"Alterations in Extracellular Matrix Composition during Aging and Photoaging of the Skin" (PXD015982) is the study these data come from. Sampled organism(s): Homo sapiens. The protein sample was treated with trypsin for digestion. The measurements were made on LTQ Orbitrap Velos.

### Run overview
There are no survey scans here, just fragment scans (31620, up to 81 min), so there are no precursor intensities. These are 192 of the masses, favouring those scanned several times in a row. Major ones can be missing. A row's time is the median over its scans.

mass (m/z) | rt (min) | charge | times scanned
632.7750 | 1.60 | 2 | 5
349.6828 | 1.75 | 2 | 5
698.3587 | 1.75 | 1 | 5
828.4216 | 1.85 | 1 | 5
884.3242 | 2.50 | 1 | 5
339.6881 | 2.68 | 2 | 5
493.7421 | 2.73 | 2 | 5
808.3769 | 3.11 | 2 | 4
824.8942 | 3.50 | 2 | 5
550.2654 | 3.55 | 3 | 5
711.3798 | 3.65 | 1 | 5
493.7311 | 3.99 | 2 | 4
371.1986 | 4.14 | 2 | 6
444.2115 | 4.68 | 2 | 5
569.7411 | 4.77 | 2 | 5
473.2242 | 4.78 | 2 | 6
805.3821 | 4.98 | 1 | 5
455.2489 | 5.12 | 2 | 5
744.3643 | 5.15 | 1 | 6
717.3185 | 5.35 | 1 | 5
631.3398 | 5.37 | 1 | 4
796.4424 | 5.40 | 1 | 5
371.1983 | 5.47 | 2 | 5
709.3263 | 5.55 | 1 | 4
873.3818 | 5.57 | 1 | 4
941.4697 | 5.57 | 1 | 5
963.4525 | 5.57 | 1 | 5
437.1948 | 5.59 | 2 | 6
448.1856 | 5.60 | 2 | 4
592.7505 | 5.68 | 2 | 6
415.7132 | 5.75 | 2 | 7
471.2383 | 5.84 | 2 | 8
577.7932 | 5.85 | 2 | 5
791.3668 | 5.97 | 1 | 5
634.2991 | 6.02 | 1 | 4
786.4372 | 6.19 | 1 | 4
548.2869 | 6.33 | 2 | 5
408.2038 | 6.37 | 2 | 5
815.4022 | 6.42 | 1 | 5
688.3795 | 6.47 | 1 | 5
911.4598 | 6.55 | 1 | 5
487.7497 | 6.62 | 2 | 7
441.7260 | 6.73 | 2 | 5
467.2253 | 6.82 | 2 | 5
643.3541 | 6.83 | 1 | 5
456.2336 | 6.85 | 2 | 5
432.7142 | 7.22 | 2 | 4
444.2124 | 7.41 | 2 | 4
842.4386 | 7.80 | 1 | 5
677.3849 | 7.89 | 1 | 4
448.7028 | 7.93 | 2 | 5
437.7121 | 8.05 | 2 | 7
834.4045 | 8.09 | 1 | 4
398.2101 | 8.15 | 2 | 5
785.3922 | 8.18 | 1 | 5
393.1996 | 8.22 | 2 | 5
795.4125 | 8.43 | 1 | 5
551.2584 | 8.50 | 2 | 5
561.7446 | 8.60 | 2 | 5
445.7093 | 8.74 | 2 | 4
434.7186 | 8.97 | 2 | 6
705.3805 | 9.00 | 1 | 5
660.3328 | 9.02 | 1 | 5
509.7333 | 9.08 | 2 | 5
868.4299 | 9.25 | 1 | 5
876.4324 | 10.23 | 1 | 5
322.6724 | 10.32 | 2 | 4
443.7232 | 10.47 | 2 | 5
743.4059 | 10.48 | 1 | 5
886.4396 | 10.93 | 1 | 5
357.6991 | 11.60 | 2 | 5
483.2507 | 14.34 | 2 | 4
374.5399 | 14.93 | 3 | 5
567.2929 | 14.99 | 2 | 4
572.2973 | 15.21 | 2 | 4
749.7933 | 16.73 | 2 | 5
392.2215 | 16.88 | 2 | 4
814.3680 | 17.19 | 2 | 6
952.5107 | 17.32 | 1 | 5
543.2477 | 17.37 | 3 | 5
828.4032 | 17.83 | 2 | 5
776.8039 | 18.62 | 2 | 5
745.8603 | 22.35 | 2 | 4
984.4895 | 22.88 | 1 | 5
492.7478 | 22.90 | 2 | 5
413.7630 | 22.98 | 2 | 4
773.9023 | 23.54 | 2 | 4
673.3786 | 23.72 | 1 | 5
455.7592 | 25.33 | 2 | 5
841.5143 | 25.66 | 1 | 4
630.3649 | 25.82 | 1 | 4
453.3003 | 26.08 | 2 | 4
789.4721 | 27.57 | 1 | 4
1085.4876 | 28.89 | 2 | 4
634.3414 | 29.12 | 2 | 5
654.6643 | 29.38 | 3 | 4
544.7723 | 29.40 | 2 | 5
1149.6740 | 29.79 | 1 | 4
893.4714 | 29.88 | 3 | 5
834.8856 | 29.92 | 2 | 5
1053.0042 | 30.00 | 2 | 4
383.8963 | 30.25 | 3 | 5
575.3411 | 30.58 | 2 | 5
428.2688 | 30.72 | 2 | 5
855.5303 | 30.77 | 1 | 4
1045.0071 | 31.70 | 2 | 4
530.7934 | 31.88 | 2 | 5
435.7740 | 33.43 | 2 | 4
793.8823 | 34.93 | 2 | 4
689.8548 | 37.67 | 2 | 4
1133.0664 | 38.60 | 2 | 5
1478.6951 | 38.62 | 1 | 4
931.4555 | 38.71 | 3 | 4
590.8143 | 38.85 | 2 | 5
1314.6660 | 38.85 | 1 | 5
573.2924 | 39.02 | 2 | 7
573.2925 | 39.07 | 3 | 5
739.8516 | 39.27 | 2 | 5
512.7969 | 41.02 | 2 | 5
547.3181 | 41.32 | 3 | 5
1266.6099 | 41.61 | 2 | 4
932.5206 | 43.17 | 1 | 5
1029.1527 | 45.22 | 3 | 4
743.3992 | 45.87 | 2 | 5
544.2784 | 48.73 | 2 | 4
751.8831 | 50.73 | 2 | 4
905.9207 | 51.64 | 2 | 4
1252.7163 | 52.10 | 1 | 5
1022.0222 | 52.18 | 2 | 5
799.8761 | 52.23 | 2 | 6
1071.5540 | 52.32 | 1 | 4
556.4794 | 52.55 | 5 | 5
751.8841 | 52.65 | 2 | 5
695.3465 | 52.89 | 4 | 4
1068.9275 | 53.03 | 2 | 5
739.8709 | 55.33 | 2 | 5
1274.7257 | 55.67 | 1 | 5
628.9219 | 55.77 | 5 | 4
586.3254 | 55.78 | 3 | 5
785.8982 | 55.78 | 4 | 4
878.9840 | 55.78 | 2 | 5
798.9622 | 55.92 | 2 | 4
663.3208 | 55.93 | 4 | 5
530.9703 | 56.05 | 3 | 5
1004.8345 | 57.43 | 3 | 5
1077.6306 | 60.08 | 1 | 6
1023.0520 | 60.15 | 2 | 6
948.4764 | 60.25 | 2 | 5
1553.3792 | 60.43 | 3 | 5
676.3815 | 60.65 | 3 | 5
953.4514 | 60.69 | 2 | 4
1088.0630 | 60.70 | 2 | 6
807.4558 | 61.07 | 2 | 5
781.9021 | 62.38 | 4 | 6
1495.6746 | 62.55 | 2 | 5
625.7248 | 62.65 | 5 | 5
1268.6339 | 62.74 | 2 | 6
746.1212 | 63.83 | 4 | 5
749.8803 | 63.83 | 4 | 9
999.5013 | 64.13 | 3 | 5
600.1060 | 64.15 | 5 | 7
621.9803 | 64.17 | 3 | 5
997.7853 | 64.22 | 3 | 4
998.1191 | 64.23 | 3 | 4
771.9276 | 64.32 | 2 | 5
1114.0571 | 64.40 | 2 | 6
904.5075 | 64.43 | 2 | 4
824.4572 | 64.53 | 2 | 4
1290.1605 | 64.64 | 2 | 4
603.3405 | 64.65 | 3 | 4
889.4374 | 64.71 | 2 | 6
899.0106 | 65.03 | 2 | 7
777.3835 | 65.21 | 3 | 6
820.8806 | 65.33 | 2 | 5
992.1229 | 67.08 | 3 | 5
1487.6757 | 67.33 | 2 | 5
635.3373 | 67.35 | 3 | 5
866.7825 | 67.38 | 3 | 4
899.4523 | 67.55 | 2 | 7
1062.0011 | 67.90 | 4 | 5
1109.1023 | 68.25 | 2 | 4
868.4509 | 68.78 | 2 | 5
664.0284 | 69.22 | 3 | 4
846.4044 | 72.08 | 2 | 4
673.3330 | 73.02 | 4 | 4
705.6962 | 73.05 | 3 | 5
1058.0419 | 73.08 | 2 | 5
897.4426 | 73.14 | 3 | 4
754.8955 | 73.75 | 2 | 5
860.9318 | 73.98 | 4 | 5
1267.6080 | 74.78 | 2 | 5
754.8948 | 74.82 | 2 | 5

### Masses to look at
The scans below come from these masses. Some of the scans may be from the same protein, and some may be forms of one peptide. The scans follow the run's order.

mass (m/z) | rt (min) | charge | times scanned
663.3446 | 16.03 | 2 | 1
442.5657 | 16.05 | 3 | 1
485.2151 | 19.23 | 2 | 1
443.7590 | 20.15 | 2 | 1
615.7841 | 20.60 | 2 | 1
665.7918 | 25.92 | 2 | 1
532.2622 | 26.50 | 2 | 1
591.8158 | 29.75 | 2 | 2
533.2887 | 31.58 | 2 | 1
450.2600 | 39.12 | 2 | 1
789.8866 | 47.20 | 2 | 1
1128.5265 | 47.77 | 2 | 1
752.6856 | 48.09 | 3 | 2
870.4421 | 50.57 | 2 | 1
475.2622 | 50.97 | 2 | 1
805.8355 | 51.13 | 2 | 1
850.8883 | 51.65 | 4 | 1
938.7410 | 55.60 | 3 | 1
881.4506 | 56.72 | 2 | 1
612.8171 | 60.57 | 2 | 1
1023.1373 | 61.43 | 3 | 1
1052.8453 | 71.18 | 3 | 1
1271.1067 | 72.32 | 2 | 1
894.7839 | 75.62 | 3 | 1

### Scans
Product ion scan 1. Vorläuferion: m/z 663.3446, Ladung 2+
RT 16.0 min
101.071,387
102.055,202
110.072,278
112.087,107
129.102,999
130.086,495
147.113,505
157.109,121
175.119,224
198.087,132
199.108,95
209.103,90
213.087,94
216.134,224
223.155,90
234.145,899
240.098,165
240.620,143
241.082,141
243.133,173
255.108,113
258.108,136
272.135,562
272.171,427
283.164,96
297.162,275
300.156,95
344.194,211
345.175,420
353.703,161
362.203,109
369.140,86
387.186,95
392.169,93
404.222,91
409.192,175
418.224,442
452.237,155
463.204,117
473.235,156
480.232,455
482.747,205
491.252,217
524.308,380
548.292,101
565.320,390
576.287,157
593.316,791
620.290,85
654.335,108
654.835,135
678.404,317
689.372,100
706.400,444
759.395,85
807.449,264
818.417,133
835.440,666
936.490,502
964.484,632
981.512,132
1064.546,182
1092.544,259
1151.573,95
Labelled peaks:
* 101.071 = imm. Q
* 102.055 = imm. E
* 110.072 = imm. H
* 112.087 = imm. R-NH3
* 129.102 = y(1)-H2O+
* 130.086 = y(1)-NH3+
* 147.113 = y(1)+
* 209.103 = internal HA
* 216.134 = y(2)-H2O+
* 234.145 = y(2)+
* 240.098 = internal EQ-H2O
* 243.133 = internal LE
* 255.108 = b(2)-NH3+
* 258.108 = internal EQ
* 272.135 = b(2)+
* 297.162 = b(5)++
* 344.194 = y(3)-H2O+
* 345.175 = y(3)-NH3+
* 353.703 = b(6)++
* 362.203 = y(3)+
* 392.169 = b(3)-NH3+
* 409.192 = b(3)+
* 418.224 = b(7)++
* 452.237 = a(4)+
* 463.204 = b(4)-NH3+
* 473.235 = y(4)-H2O+
* 480.232 = b(4)+
* 482.747 = b(8)++
* 565.320 = a(5)+
* 576.287 = b(5)-NH3+
* 593.316 = b(5)+
* 620.290 = y(5)+
* 654.335 = parent-H2O++
* 654.835 = parent-NH3++
* 678.404 = a(6)+
* 689.372 = b(6)-NH3+
* 706.400 = b(6)+
* 807.449 = a(7)+
* 818.417 = b(7)-NH3+
* 835.440 = b(7)+
* 936.490 = a(8)+
* 964.484 = b(8)+
* 1064.546 = a(9)+
* 1092.544 = b(9)+
* 1151.573 = y(10)-H2O+
Best hit: RDHALLEEQSK (99%)

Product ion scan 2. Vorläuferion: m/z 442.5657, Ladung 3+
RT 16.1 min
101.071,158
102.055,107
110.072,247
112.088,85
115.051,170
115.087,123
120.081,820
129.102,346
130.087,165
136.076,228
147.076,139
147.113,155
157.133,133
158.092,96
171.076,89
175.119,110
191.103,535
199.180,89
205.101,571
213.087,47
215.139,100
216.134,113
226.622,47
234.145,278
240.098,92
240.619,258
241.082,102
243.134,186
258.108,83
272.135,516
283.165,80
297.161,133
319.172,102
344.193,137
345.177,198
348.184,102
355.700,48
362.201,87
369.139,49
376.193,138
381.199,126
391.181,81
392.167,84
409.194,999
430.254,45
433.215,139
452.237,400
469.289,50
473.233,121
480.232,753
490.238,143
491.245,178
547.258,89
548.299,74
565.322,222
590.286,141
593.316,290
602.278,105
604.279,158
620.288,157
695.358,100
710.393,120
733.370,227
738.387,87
Same neutral mass as scan 1, at another charge and at about the same time. Recurring here: that scan's b(3)+, b(4)+, b(5)+, b(5)++, y(1)+, y(2)+, y(3)+ and y(5)+.
Labelled peaks:
* 101.071 = imm. Q
* 102.055 = imm. E
* 110.072 = imm. H
* 112.088 = imm. R-NH3
* 129.102 = y(1)-H2O+
* 130.087 = y(1)-NH3+
* 147.113 = y(1)+
* 205.101 = b(3)++
* 215.139 = internal LE-CO
* 216.134 = y(2)-H2O+
* 234.145 = y(2)+
* 240.098 = internal EQ-H2O
* 240.619 = b(4)++
* 243.134 = internal LE
* 258.108 = internal EQ
* 272.135 = b(2)+
* 297.161 = b(5)++
* 344.193 = y(3)-H2O+
* 345.177 = y(3)-NH3+
* 362.201 = y(3)+
* 381.199 = a(3)+
* 391.181 = b(3)-H2O+
* 392.167 = b(3)-NH3+
* 409.194 = b(3)+
* 452.237 = a(4)+
* 473.233 = y(4)-H2O+
* 480.232 = b(4)+
* 491.245 = y(4)+
* 565.322 = a(5)+
* 590.286 = b(10)++
* 593.316 = b(5)+
* 602.278 = y(5)-H2O+
* 620.288 = y(5)+
* 733.370 = y(6)+
Best hit: RDHALLEEQSK (99%)

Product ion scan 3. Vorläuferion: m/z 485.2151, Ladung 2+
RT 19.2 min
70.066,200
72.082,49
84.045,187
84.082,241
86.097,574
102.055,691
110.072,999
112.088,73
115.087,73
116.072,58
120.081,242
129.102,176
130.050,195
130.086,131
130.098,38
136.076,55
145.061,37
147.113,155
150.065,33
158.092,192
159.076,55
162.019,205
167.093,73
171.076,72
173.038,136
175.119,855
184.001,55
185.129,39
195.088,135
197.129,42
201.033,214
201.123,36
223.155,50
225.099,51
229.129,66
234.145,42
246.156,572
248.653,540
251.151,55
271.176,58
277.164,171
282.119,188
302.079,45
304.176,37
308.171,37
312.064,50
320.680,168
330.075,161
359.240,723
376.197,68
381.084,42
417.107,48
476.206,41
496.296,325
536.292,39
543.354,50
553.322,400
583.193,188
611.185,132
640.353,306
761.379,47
Labelled peaks: no ion series assigned
Best hit: no peptide assigned

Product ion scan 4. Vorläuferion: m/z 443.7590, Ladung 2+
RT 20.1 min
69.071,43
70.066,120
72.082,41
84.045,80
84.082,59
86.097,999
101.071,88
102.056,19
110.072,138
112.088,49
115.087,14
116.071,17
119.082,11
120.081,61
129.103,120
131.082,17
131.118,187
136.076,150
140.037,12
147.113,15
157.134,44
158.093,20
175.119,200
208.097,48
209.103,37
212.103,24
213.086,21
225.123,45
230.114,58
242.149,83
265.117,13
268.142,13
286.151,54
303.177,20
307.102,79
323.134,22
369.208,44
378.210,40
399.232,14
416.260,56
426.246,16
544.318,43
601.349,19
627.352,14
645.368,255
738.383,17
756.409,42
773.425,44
Labelled peaks:
* 84.045 = imm. Q-NH3
* 86.097 = imm. L/I
* 101.071 = imm. Q
* 112.088 = imm. R-NH3
* 158.093 = y(1)-NH3+
* 175.119 = y(1)+
* 212.103 = internal QT-H2O
* 225.123 = b(2)-NH3+
* 230.114 = internal QT
* 242.149 = b(2)+
* 286.151 = y(2)-NH3+
* 303.177 = y(2)+
* 378.210 = y(6)-H2O++
* 399.232 = y(3)-NH3+
* 416.260 = y(3)+
* 544.318 = y(4)+
* 627.352 = y(5)-H2O+
* 645.368 = y(5)+
* 773.425 = y(6)+
Best hit: IQTQLQR (99%)

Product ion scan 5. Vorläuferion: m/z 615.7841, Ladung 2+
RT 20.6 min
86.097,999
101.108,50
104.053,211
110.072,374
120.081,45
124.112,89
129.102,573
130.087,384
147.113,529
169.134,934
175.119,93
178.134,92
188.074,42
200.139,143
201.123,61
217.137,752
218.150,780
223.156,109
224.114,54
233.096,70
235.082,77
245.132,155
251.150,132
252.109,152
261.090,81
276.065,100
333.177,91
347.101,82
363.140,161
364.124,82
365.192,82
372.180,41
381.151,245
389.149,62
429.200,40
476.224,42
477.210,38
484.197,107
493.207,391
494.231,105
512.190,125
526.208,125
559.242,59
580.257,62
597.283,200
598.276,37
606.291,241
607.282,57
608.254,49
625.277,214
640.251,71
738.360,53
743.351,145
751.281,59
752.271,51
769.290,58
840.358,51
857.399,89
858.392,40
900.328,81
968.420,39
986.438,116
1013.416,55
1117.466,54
Labelled peaks:
* 86.097 = imm. L/I
* 101.108 = imm. K
* 104.053 = imm. M
* 110.072 = imm. H
* 129.102 = y(1)-H2O+
* 130.087 = y(1)-NH3+
* 147.113 = y(1)+
* 200.139 = y(2)-H2O+
* 201.123 = y(2)-NH3+
* 217.137 = a(2)+
* 218.150 = y(2)+
* 223.156 = internal HI-CO
* 224.114 = internal NH-CO
* 233.096 = internal ME-CO
* 245.132 = b(2)+
* 251.150 = internal HI
* 252.109 = internal NH
* 261.090 = internal ME
* 276.065 = internal C[Carbamidomethyl]D
* 333.177 = y(3)+
* 347.101 = internal C[Carbamidomethyl]DA
* 363.140 = internal ENH-H2O
* 365.192 = internal NHI
* 372.180 = y(6)++
* 381.151 = internal ENH
* 389.149 = internal IC[Carbamidomethyl]D
* 429.200 = y(7)++
* 493.207 = y(4)+
* 512.190 = internal MENH
* 526.208 = internal HIC[Carbamidomethyl]D
* 559.242 = y(9)++
* 597.283 = a(5)+
* 606.291 = y(5)+
* 608.254 = b(5)-NH3+
* 625.277 = b(5)+
* 738.360 = b(6)+
* 743.351 = y(6)+
* 857.399 = y(7)+
* 968.420 = y(8)-H2O+
* 986.438 = y(8)+
* 1013.416 = b(8)+
Best hit: IMENHIC[Carbamidomethyl]DAK (99%)

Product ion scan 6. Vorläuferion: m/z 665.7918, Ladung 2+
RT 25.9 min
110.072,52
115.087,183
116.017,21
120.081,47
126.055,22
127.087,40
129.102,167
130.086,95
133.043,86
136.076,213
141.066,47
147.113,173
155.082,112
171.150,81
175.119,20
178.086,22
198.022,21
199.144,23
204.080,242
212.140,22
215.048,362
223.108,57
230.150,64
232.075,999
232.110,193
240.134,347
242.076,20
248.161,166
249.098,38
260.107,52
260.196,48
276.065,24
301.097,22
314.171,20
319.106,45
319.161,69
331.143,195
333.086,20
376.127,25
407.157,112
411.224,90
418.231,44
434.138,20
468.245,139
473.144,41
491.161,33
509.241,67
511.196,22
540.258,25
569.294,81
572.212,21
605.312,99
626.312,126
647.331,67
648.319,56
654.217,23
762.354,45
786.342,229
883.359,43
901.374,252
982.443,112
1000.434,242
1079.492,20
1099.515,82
Labelled peaks:
* 129.102 = y(1)-H2O+
* 130.086 = y(1)-NH3+
* 133.043 = imm. C(cam)
* 136.076 = imm. Y
* 147.113 = y(1)+
* 171.150 = internal VV-CO
* 199.144 = internal VV
* 204.080 = a(2)+
* 230.150 = y(2)-H2O+
* 232.075 = b(2)+
* 232.110 = internal C[Carbamidomethyl]V-CO
* 248.161 = y(2)+
* 260.107 = internal C[Carbamidomethyl]V
* 276.065 = internal DC[Carbamidomethyl]
* 301.097 = internal C[Carbamidomethyl]GT-H2O
* 314.171 = internal VVD
* 319.106 = internal C[Carbamidomethyl]GT
* 331.143 = b(3)+
* 333.086 = internal DC[Carbamidomethyl]G
* 376.127 = internal C[Carbamidomethyl]GTG
* 411.224 = y(3)+
* 434.138 = internal DC[Carbamidomethyl]GT
* 468.245 = y(4)+
* 569.294 = y(5)+
* 626.312 = y(6)+
* 786.342 = y(7)+
* 883.359 = y(8)-H2O+
* 901.374 = y(8)+
* 1000.434 = y(9)+
* 1099.515 = y(10)+
Best hit: AC[Carbamidomethyl]VVDC[Carbamidomethyl]GTGYTK (99%)

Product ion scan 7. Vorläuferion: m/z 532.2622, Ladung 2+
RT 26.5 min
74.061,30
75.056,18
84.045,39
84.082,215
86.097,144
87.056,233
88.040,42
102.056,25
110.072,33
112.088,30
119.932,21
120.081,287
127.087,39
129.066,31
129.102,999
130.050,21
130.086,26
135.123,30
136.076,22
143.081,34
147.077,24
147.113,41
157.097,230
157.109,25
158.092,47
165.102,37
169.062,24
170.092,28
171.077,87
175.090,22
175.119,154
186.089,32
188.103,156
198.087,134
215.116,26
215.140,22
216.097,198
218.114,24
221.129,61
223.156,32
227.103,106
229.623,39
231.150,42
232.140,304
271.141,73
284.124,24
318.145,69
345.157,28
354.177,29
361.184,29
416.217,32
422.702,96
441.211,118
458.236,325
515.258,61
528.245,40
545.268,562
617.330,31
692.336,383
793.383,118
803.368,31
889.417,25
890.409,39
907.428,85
Labelled peaks:
* 74.061 = imm. T
* 84.045 = imm. E-H2O
* 87.056 = imm. N
* 102.056 = imm. E
* 112.088 = imm. R-NH3
* 120.081 = imm. F
* 129.102 = a(2)+
* 157.097 = b(2)+
* 157.109 = y(1)-H2O+
* 158.092 = y(1)-NH3+
* 175.119 = y(1)+
* 188.103 = internal NT-CO
* 198.087 = internal NT-H2O
* 215.116 = y(2)-NH3+
* 216.097 = internal NT
* 227.103 = internal PE
* 232.140 = y(2)+
* 271.141 = b(3)+
* 284.124 = internal PEG
* 354.177 = b(4)-H2O+
* 361.184 = y(3)+
* 441.211 = y(4)-NH3+
* 458.236 = y(4)+
* 528.245 = y(5)-NH3+
* 545.268 = y(5)+
* 692.336 = y(6)+
* 793.383 = y(7)+
* 890.409 = y(8)-NH3+
* 907.428 = y(8)+
Best hit: GVNTFSPEGR (99%)

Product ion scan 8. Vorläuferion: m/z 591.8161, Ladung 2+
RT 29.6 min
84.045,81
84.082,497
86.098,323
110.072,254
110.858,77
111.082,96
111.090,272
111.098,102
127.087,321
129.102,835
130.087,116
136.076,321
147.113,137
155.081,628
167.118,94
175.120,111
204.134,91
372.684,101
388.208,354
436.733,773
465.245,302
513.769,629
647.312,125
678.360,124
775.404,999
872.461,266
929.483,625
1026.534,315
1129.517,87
Labelled peaks: no ion series assigned
Best hit: no confident match

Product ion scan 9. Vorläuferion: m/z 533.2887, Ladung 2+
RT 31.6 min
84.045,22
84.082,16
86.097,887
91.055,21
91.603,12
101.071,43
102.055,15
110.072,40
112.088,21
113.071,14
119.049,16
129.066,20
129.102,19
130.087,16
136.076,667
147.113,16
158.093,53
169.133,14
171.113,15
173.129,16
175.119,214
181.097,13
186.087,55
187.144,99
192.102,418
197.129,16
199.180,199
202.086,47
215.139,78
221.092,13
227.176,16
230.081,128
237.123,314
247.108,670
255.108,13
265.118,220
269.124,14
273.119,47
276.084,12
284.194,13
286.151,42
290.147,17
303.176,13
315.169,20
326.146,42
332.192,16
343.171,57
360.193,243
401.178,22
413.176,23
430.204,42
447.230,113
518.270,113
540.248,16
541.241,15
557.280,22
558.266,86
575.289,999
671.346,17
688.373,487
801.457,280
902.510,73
Labelled peaks:
* 84.045 = imm. Q-NH3
* 86.097 = imm. L/I
* 101.071 = imm. Q
* 112.088 = imm. R-NH3
* 136.076 = imm. Y
* 158.093 = y(1)-NH3+
* 175.119 = y(1)+
* 186.087 = internal AN
* 199.180 = internal IL-CO
* 227.176 = internal IL
* 237.123 = a(2)+
* 247.108 = b(2)-H2O+
* 255.108 = internal SAN-H2O
* 265.118 = b(2)+
* 273.119 = internal SAN
* 286.151 = y(2)-NH3+
* 303.176 = y(2)+
* 360.193 = b(3)-H2O+
* 401.178 = internal SANQ
* 557.280 = y(5)-H2O+
* 558.266 = y(5)-NH3+
* 575.289 = y(5)+
* 671.346 = y(6)-NH3+
* 688.373 = y(6)+
* 801.457 = y(7)+
Best hit: TYILSANQR (55%); else TYISLANQR (15%)
These differ by one swap of neighbours.

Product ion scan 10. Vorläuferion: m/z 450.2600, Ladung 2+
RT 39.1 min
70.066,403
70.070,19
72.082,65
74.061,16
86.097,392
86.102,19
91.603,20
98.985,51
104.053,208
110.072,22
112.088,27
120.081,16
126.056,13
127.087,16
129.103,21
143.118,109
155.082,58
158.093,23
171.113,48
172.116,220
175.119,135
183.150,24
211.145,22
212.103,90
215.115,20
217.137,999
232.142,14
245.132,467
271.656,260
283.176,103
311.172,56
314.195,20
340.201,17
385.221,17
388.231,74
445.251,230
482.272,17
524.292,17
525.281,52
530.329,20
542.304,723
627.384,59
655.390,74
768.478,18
Labelled peaks:
* 70.066 = imm. P
* 72.082 = imm. V
* 86.097 = imm. L/I
* 104.053 = imm. M
* 112.088 = imm. R-NH3
* 127.087 = internal PG-CO
* 155.082 = internal PG
* 158.093 = y(1)-NH3+
* 175.119 = y(1)+
* 183.150 = internal LP-CO
* 211.145 = internal LP
* 212.103 = internal PGG
* 215.115 = y(2)-NH3+
* 217.137 = a(2)+
* 232.142 = y(2)+
* 245.132 = b(2)+
* 271.656 = y(6)++
* 311.172 = internal PGGV
* 340.201 = b(3)-H2O+
* 388.231 = y(4)+
* 445.251 = y(5)+
* 525.281 = y(6)-NH3+
* 542.304 = y(6)+
* 655.390 = y(7)+
* 768.478 = y(8)+
Best hit: MLLPGGVGR (99%)

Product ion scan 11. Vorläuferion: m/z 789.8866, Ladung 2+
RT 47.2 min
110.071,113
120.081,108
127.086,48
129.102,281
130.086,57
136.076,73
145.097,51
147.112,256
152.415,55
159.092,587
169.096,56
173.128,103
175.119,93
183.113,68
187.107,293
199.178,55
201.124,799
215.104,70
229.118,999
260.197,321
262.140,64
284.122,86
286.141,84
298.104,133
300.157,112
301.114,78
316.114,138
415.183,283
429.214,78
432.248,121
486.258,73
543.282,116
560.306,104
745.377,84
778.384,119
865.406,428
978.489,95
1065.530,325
Labelled peaks:
* 129.102 = y(1)-H2O+
* 130.086 = y(1)-NH3+
* 147.112 = y(1)+
* 169.096 = internal VS-H2O
* 187.107 = internal VS
* 201.124 = a(2)+
* 215.104 = internal DV
* 229.118 = b(2)+
* 260.197 = y(2)+
* 286.141 = internal ADV
* 298.104 = internal EAD-H2O
* 300.157 = b(3)+
* 301.114 = internal QGD
* 316.114 = internal EAD
* 415.183 = b(4)+
* 432.248 = y(4)+
* 543.282 = y(5)-NH3+
* 560.306 = y(5)+
* 778.384 = y(7)+
* 865.406 = y(8)+
* 978.489 = y(9)+
* 1065.530 = y(10)+
Best hit: VEADVSLSSMQGDLK (99%)

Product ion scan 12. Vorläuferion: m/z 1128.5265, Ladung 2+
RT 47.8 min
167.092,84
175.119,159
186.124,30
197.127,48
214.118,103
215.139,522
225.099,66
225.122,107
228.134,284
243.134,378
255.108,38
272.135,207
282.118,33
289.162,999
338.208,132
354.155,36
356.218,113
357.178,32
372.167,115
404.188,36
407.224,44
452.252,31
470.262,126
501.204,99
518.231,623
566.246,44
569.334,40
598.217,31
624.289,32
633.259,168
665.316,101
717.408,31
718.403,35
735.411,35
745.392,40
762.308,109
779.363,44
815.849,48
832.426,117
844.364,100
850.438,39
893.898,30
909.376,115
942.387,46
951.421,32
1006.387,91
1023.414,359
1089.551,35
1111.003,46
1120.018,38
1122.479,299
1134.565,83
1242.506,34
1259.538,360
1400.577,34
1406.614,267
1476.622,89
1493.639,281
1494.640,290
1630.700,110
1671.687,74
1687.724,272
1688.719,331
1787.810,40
Labelled peaks:
* 175.119 = y(1)+
* 186.124 = internal NV-CO
* 214.118 = internal NV
* 215.139 = a(2)+
* 225.099 = internal HS
* 225.122 = b(2)-H2O+
* 228.134 = internal IN
* 243.134 = b(2)+
* 272.135 = y(2)-NH3+
* 282.118 = internal GHS
* 289.162 = y(2)+
* 338.208 = b(3)-H2O+
* 354.155 = internal HSF-H2O
* 356.218 = b(3)+
* 372.167 = internal HSF
* 404.188 = y(3)+
* 452.252 = b(4)-H2O+
* 470.262 = b(4)+
* 501.204 = y(4)-NH3+
* 518.231 = y(4)+
* 569.334 = b(5)+
* 633.259 = y(5)+
* 745.392 = b(7)-H2O+
* 762.308 = y(6)+
* 815.849 = y(13)++
* 832.426 = b(8)-H2O+
* 844.364 = y(14)++
* 850.438 = b(8)+
* 893.898 = y(15)++
* 909.376 = y(7)+
* 1006.387 = y(8)-NH3+
* 1023.414 = y(8)+
* 1120.018 = parent-NH3++
* 1122.479 = y(9)+
* 1134.565 = b(10)+
* 1242.506 = y(10)-NH3+
* 1259.538 = y(10)+
* 1406.614 = y(11)+
* 1476.622 = y(12)-NH3+
* 1493.639 = y(12)+
* 1494.640 = y(12)+ 13C
* 1630.700 = y(13)+
* 1687.724 = y(14)+
* 1688.719 = y(14)+ 13C
Best hit: EIINVGHSFHVNFEDNDNR (99%)

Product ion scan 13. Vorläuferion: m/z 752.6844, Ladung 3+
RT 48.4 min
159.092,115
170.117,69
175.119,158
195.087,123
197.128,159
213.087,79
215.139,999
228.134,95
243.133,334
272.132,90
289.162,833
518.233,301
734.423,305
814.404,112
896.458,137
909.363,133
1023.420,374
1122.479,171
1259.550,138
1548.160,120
The same neutral mass as scan 12, at another charge. Recurring here: scan 12's b(2)+, y(1)+, y(2)+, y(4)+, y(7)+, y(8)+, y(9)+ and y(10)+.
Labelled peaks:
* 175.119 = y(1)+
* 195.087 = internal GH
* 215.139 = a(2)+
* 228.134 = internal IN
* 243.133 = b(2)+
* 272.132 = y(2)-NH3+
* 289.162 = y(2)+
* 518.233 = y(4)+
* 909.363 = y(7)+
* 1023.420 = y(8)+
* 1122.479 = y(9)+
* 1259.550 = y(10)+
Best hit: EIINVGHSFHVNFEDNDNR (90%)

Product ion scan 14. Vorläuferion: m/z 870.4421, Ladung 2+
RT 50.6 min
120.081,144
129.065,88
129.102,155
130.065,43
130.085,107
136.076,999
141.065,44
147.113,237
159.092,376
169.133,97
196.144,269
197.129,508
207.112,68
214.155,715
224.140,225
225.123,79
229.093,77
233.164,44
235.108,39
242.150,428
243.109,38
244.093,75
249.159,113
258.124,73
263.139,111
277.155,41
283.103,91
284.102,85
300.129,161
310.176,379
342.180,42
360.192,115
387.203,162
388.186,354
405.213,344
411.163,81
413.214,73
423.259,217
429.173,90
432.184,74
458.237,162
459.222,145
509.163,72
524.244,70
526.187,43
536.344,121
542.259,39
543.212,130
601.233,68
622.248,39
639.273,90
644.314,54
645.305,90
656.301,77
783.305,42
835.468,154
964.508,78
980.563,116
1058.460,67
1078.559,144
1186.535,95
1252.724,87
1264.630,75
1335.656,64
Labelled peaks:
* 129.102 = y(1)-H2O+
* 130.085 = y(1)-NH3+
* 136.076 = imm. Y
* 147.113 = y(1)+
* 159.092 = imm. W
* 207.112 = internal YA-CO
* 214.155 = a(2)+
* 224.140 = b(2)-H2O+
* 225.123 = b(2)-NH3+
* 235.108 = internal YA
* 242.150 = b(2)+
* 243.109 = internal NQ
* 244.093 = internal NE
* 249.159 = internal LY-CO
* 258.124 = internal AW
* 277.155 = internal LY
* 300.129 = internal GNQ
* 310.176 = y(2)+
* 387.203 = b(3)-H2O+
* 388.186 = b(3)-NH3+
* 405.213 = b(3)+
* 413.214 = internal GNQI
* 423.259 = y(3)+
* 429.173 = internal EGNQ
* 458.237 = b(4)-H2O+
* 459.222 = b(4)-NH3+
* 536.344 = y(4)+
* 644.314 = b(5)-H2O+
* 645.305 = b(5)-NH3+
* 835.468 = y(7)+
* 964.508 = y(8)+
* 1058.460 = b(9)-H2O+
* 1078.559 = y(9)+
* 1186.535 = b(10)-H2O+
* 1264.630 = y(10)+
* 1335.656 = y(11)+
Best hit: QLYAWNEGNQIIYK (99%)

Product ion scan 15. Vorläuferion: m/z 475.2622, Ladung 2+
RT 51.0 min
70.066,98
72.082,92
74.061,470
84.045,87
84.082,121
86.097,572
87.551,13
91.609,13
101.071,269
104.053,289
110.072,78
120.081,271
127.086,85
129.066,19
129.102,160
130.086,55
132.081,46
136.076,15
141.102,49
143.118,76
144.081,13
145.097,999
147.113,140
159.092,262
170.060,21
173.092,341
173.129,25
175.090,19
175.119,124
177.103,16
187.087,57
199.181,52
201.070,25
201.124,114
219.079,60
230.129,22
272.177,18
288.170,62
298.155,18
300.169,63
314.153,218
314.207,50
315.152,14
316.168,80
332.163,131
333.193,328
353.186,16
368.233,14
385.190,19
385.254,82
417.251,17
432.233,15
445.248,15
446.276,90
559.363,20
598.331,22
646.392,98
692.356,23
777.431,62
Labelled peaks:
* 74.061 = a(1)+
* 84.082 = imm. K-NH3
* 86.097 = imm. L/I
* 104.053 = imm. M
* 129.102 = y(1)-H2O+
* 130.086 = y(1)-NH3+
* 145.097 = a(2)+
* 147.113 = y(1)+
* 159.092 = imm. W
* 173.092 = b(2)+
* 173.129 = internal SL-CO
* 201.070 = internal MS-H2O
* 201.124 = internal SL
* 219.079 = internal MS
* 272.177 = internal LW-CO
* 300.169 = internal LW
* 314.153 = internal MSL-H2O
* 314.207 = internal SLL
* 316.168 = y(2)-NH3+
* 332.163 = internal MSL
* 333.193 = y(2)+
* 445.248 = internal MSLL
* 446.276 = y(3)+
* 559.363 = y(4)+
* 646.392 = y(5)+
* 777.431 = y(6)+
Best hit: TAMSLLWK (99%)

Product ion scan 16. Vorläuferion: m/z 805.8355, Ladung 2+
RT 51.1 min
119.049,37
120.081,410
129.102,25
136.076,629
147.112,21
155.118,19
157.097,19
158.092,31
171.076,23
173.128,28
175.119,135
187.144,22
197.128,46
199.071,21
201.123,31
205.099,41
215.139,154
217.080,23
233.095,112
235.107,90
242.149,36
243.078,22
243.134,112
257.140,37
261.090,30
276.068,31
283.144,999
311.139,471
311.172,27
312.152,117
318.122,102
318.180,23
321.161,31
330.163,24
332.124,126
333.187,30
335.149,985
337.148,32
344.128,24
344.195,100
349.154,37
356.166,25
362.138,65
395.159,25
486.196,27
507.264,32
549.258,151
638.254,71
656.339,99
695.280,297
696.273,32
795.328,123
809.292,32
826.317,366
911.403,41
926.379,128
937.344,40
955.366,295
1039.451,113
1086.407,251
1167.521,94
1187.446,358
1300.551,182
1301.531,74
Labelled peaks:
* 120.081 = imm. F
* 136.076 = imm. Y
* 158.092 = y(1)-NH3+
* 175.119 = y(1)+
* 187.144 = internal LT-CO
* 197.128 = internal LT-H2O
* 199.071 = internal TD-H2O
* 205.099 = internal TM-CO
* 215.139 = internal LT
* 217.080 = internal TD
* 233.095 = internal TM
* 243.078 = internal ME-H2O
* 261.090 = internal ME
* 276.068 = internal DC[Carbamidomethyl]
* 283.144 = a(2)+
* 311.139 = b(2)+
* 318.122 = y(2)-NH3+
* 335.149 = y(2)+
* 344.128 = internal TME-H2O
* 362.138 = internal TME
* 507.264 = b(4)-H2O+
* 638.254 = y(5)+
* 695.280 = y(6)+
* 809.292 = y(7)-NH3+
* 826.317 = y(7)+
* 937.344 = y(8)-H2O+
* 955.366 = y(8)+
* 1086.407 = y(9)+
* 1187.446 = y(10)+
* 1300.551 = y(11)+
Best hit: YFLTMEMGSTDC[Carbamidomethyl]R (99%)

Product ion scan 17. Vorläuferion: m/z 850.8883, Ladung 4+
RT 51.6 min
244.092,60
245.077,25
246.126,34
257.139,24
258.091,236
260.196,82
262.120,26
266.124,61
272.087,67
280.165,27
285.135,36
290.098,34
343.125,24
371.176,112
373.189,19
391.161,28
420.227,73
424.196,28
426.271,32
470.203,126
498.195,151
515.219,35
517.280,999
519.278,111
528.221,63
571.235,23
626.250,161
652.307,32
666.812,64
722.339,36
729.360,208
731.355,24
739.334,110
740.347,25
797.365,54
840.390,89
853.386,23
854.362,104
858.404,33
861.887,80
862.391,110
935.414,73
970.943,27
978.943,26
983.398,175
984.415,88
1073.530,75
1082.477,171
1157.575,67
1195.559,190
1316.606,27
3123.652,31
Labelled peaks:
* 244.092 = internal NE
* 245.077 = internal DE
* 257.139 = internal HF-CO
* 258.091 = internal PC[Carbamidomethyl]
* 260.196 = y(2)+
* 262.120 = internal FN
* 266.124 = internal HQ
* 272.087 = b(3)-H2O+
* 285.135 = internal HF
* 290.098 = b(3)+
* 343.125 = b(4)-H2O+
* 371.176 = internal PC[Carbamidomethyl]L
* 391.161 = internal FNE
* 420.227 = y(3)+
* 424.196 = internal SAHQ
* 470.203 = a(5)+
* 498.195 = b(5)+
* 517.280 = y(4)+
* 528.221 = internal HFNE
* 626.250 = b(6)+
* 666.812 = b(12)++
* 729.360 = y(6)+
* 739.334 = b(7)+
* 740.347 = b(13)++
* 797.365 = b(14)++
* 840.390 = y(7)-H2O+
* 853.386 = b(15)-NH3++
* 854.362 = b(8)+
* 858.404 = y(7)+
* 861.887 = b(15)++
* 862.391 = b(15)++ 13C
* 935.414 = b(16)++
* 978.943 = b(17)++
* 983.398 = b(9)+
* 1073.530 = y(9)+
* 1082.477 = b(10)+
* 1195.559 = b(11)+
* 1316.606 = y(11)+
Best hit: SDSAHQIDEVLHFNEFSQNESKEPDPC[Carbamidomethyl]LK (99%)

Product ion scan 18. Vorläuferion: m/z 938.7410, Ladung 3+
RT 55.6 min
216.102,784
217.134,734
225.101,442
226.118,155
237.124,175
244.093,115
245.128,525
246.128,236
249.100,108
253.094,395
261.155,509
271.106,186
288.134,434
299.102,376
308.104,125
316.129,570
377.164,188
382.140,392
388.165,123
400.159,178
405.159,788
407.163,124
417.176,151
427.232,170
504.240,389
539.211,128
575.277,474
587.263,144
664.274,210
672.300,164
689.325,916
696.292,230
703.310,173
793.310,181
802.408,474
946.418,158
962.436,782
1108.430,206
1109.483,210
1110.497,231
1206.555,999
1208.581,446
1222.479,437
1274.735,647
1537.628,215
Labelled peaks:
* 217.134 = internal PF-CO
* 244.093 = internal EN
* 245.128 = internal PF
* 253.094 = internal DH
* 261.155 = y(2)+
* 288.134 = a(2)+
* 308.104 = internal FC[Carbamidomethyl]
* 316.129 = b(2)+
* 388.165 = internal C[Carbamidomethyl]LN
* 400.159 = internal FDH
* 405.159 = internal PFC[Carbamidomethyl]
* 417.176 = b(3)+
* 504.240 = y(4)+
* 575.277 = y(5)+
* 672.300 = y(6)-NH3+
* 689.325 = y(6)+
* 802.408 = y(7)+
* 962.436 = y(8)+
* 1108.430 = b(8)+
* 1206.555 = y(10)+
* 1222.479 = b(9)+
* 1537.628 = b(12)+
Best hit: WETYFDHENTVDAPFC[Carbamidomethyl]LNANENK (99%)

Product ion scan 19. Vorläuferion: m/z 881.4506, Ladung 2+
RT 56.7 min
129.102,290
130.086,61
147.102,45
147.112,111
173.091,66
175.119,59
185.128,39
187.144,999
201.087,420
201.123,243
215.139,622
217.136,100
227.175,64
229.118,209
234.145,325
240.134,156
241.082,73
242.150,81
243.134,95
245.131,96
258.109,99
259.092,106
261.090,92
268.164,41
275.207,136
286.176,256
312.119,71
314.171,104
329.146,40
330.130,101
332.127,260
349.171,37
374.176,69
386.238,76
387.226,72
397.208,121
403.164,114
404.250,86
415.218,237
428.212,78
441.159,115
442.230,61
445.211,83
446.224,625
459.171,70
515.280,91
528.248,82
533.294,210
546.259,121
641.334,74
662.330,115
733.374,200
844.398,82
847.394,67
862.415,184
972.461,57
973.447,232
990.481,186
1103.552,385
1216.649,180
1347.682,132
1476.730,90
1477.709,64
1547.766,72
Labelled peaks:
* 129.102 = y(1)-H2O+
* 130.086 = y(1)-NH3+
* 147.112 = y(1)+
* 173.091 = internal AE-CO
* 185.128 = internal LA
* 187.144 = a(2)+
* 201.087 = internal AE
* 215.139 = b(2)+
* 217.136 = internal ML-CO
* 227.175 = internal LL
* 241.082 = internal EE-H2O
* 242.150 = internal LQ
* 245.131 = internal ML
* 258.109 = internal QE
* 259.092 = internal EE
* 261.090 = internal EM
* 268.164 = b(3)-H2O+
* 275.207 = y(2)+
* 286.176 = b(3)+
* 312.119 = internal EAE-H2O
* 314.171 = internal LAE
* 329.146 = internal QEA
* 330.130 = internal EAE
* 332.127 = internal AEM
* 374.176 = internal EML
* 386.238 = y(3)-H2O+
* 387.226 = y(3)-NH3+
* 397.208 = b(4)-H2O+
* 404.250 = y(3)+
* 415.218 = b(4)+
* 442.230 = internal LQEA
* 445.211 = internal LAEM
* 459.171 = internal EAEE
* 515.280 = y(4)-H2O+
* 528.248 = b(5)-H2O+
* 533.294 = y(4)+
* 546.259 = b(5)+
* 641.334 = b(6)-H2O+
* 662.330 = y(5)+
* 733.374 = y(6)+
* 844.398 = y(7)-H2O+
* 862.415 = y(7)+
* 972.461 = y(8)-H2O+
* 973.447 = y(8)-NH3+
* 990.481 = y(8)+
* 1103.552 = y(9)+
* 1216.649 = y(10)+
* 1347.682 = y(11)+
* 1476.730 = y(12)+
* 1547.766 = y(13)+
Best hit: TLAEMLLQEAEEEKK (99%)

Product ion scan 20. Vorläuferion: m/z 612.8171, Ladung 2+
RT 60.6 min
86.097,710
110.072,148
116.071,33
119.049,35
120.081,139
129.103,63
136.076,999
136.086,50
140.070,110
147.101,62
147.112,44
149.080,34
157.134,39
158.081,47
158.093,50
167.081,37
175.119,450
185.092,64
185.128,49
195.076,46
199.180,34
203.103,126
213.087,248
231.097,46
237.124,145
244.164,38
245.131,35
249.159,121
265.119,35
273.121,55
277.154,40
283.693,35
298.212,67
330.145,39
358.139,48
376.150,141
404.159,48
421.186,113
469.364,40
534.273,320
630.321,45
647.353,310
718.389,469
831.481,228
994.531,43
Labelled peaks:
* 86.097 = imm. L/I
* 136.076 = imm. Y
* 157.134 = internal LA-CO
* 158.093 = y(1)-NH3+
* 175.119 = y(1)+
* 185.128 = internal LA
* 203.103 = a(2)+
* 213.087 = b(2)-H2O+
* 231.097 = b(2)+
* 237.124 = internal TY-CO
* 245.131 = internal LM
* 249.159 = internal YL-CO
* 265.119 = internal TY
* 273.121 = y(2)-NH3+
* 277.154 = internal YL
* 298.212 = internal LAI
* 376.150 = b(3)-H2O+
* 404.159 = y(3)-NH3+
* 421.186 = y(3)+
* 534.273 = y(4)+
* 630.321 = y(5)-NH3+
* 647.353 = y(5)+
* 718.389 = y(6)+
* 831.481 = y(7)+
* 994.531 = y(8)+
Best hit: ETYLAILMDR (99%)

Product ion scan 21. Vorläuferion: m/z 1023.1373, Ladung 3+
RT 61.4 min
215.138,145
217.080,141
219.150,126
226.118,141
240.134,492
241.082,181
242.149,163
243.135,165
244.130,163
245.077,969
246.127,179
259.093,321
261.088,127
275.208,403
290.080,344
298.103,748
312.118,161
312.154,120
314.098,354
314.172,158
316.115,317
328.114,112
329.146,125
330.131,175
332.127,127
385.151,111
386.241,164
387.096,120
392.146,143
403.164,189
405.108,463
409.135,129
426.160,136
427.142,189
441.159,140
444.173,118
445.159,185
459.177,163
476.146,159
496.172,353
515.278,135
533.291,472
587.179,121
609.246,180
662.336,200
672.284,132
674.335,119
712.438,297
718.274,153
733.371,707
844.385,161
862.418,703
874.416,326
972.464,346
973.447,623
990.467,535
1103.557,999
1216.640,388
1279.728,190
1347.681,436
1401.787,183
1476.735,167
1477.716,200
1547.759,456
Against scan 19, the neutral mass is about 1305.50 Da heavier. The peaks in common include that scan's y(6)+, y(7)+, y(8)+, y(9)+, y(10)+, y(11)+, y(12)+ and y(13)+.
Labelled peaks:
* 215.138 = internal TL
* 217.080 = internal ES
* 241.082 = internal EE-H2O
* 242.149 = internal LQ
* 243.135 = internal IE
* 244.130 = internal DK
* 245.077 = internal DE
* 259.093 = internal EE
* 261.088 = internal EM
* 275.208 = y(2)+
* 290.080 = internal EC[Carbamidomethyl]
* 298.103 = b(3)-H2O+
* 312.118 = internal EAE-H2O
* 314.172 = internal LAE
* 316.115 = b(3)+
* 329.146 = internal QEA
* 330.131 = internal EAE
* 332.127 = internal AEM
* 385.151 = internal EC[Carbamidomethyl]I-H2O
* 386.241 = y(3)-H2O+
* 387.096 = internal DEC[Carbamidomethyl]-H2O
* 403.164 = internal EC[Carbamidomethyl]I
* 405.108 = internal DEC[Carbamidomethyl]
* 427.142 = b(4)-H2O+
* 445.159 = b(4)+
* 476.146 = internal ADEC[Carbamidomethyl]
* 515.278 = y(4)-H2O+
* 533.291 = y(4)+
* 587.179 = b(5)-H2O+
* 662.336 = y(5)+
* 674.335 = y(11)++
* 718.274 = b(6)+
* 733.371 = y(6)+
* 862.418 = y(7)+
* 972.464 = y(8)-H2O+
* 973.447 = y(8)-NH3+
* 990.467 = y(8)+
* 1103.557 = y(9)+
* 1216.640 = y(10)+
* 1347.681 = y(11)+
* 1476.735 = y(12)+
* 1547.759 = y(13)+
Best hit: EADEC[Carbamidomethyl]IESEDKTLAEMLLQEAEEEKK (99%)

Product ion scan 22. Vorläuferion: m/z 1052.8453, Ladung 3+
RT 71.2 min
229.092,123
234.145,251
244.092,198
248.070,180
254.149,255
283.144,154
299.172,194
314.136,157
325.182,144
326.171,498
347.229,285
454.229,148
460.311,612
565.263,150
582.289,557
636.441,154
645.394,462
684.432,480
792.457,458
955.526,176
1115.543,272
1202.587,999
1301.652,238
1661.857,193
Labelled peaks:
* 229.092 = internal NN
* 234.145 = y(2)+
* 244.092 = internal DQ
* 248.070 = internal SC[Carbamidomethyl]
* 299.172 = internal GQL
* 314.136 = b(3)-H2O+
* 326.171 = internal PLD
* 347.229 = y(3)+
* 454.229 = internal PLDQ
* 460.311 = y(4)+
* 582.289 = internal PLDQQ
* 645.394 = y(6)+
* 792.457 = y(7)+
* 955.526 = y(8)+
* 1115.543 = y(9)+
* 1202.587 = y(10)+
* 1301.652 = y(11)+
Best hit: TTEPLDQQAGSLNNESGLVSC[Carbamidomethyl]YFGQLLSK (90%)

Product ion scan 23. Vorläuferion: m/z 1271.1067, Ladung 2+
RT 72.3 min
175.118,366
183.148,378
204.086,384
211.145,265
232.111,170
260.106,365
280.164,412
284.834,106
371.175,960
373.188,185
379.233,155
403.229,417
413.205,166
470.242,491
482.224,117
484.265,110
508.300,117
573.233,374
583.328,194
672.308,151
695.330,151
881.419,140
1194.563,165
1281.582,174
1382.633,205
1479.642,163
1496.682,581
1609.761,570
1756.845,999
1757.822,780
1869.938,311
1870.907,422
Labelled peaks:
* 175.118 = y(1)+
* 183.148 = internal PL-CO
* 211.145 = internal PL
* 232.111 = internal C[Carbamidomethyl]V-CO
* 260.106 = internal C[Carbamidomethyl]V
* 371.175 = internal PLC[Carbamidomethyl]
* 373.188 = internal LC[Carbamidomethyl]V
* 403.229 = y(3)+
* 413.205 = b(4)+
* 470.242 = internal PLC[Carbamidomethyl]V
* 573.233 = b(5)+
* 583.328 = internal PLC[Carbamidomethyl]VL
* 672.308 = b(6)+
* 695.330 = y(5)+
* 881.419 = y(6)+
* 1194.563 = y(9)+
* 1281.582 = y(10)+
* 1382.633 = y(11)+
* 1479.642 = y(12)-NH3+
* 1496.682 = y(12)+
* 1609.761 = y(13)+
* 1756.845 = y(14)+
* 1869.938 = y(15)+
Best hit: SDPLC[Carbamidomethyl]VLFLNTSGQQWYEVER (99%)

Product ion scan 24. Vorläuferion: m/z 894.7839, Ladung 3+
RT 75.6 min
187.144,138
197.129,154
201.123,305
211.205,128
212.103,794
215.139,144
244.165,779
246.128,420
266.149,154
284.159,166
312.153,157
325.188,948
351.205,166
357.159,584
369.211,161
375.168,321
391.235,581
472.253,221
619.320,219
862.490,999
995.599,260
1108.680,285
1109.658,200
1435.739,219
Labelled peaks:
* 187.144 = a(2)+
* 197.129 = b(2)-H2O+
* 201.123 = internal IS
* 212.103 = internal PN
* 215.139 = b(2)+
* 244.165 = y(2)+
* 325.188 = internal LPN
* 357.159 = b(3)-H2O+
* 369.211 = internal PLGT
* 375.168 = b(3)+
* 391.235 = y(3)+
* 472.253 = internal PNLF
* 619.320 = internal PNLFF
* 862.490 = y(7)+
* 1435.739 = y(12)+
Best hit: ITC[Carbamidomethyl]IYDPLGTISEEDLPNLFFPK (90%)

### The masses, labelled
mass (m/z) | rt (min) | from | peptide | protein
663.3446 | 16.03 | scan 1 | RDHALLEEQSK | ACTN4
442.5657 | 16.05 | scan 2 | RDHALLEEQSK | ACTN4
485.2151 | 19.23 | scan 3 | unknown | -
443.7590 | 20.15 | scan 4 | IQTQLQR | ANPEP
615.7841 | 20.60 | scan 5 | IMENHIC[Carbamidomethyl]DAK | TPSB2 (or a close relative)
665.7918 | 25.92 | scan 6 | AC[Carbamidomethyl]VVDC[Carbamidomethyl]GTGYTK | ACTR3
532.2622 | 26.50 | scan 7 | GVNTFSPEGR | PSMA5
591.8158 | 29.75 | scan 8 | unknown | -
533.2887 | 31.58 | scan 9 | TYILSANQR (uncertain) | -
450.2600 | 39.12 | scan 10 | MLLPGGVGR | OLFML1
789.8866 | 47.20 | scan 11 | VEADVSLSSMQGDLK | AHNAK2
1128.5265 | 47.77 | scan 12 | EIINVGHSFHVNFEDNDNR | CA1
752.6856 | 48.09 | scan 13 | EIINVGHSFHVNFEDNDNR | CA1
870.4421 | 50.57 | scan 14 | QLYAWNEGNQIIYK | OLFML1
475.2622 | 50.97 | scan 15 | TAMSLLWK | CES1
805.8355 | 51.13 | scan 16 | YFLTMEMGSTDC[Carbamidomethyl]R | CST6
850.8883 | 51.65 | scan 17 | SDSAHQIDEVLHFNEFSQNESKEPDPC[Carbamidomethyl]LK | SERPINB12
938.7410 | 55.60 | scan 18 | WETYFDHENTVDAPFC[Carbamidomethyl]LNANENK | SERPINB12
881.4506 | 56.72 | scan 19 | TLAEMLLQEAEEEKK | OLFML1
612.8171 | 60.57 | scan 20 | ETYLAILMDR | SUCLG2
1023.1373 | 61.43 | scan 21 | EADEC[Carbamidomethyl]IESEDKTLAEMLLQEAEEEKK | OLFML1
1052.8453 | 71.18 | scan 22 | TTEPLDQQAGSLNNESGLVSC[Carbamidomethyl]YFGQLLSK | a variant or close relative of SERPINB12
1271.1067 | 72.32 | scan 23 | SDPLC[Carbamidomethyl]VLFLNTSGQQWYEVER | CPNE3
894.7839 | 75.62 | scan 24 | ITC[Carbamidomethyl]IYDPLGTISEEDLPNLFFPK | OLFML1

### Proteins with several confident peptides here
- Scans 10, 14, 19, 21 and 24: 5 peptides of Olfactomedin-like protein 1 (OLFML1, Q6UWY5). These scans cover residues 107-132, 250-258, 341-363 and 379-392 of its 402 residues.
- Scans 17, 18 and 22: 3 peptides of Serpin B12 (SERPINB12, Q96P63) or of its close relatives.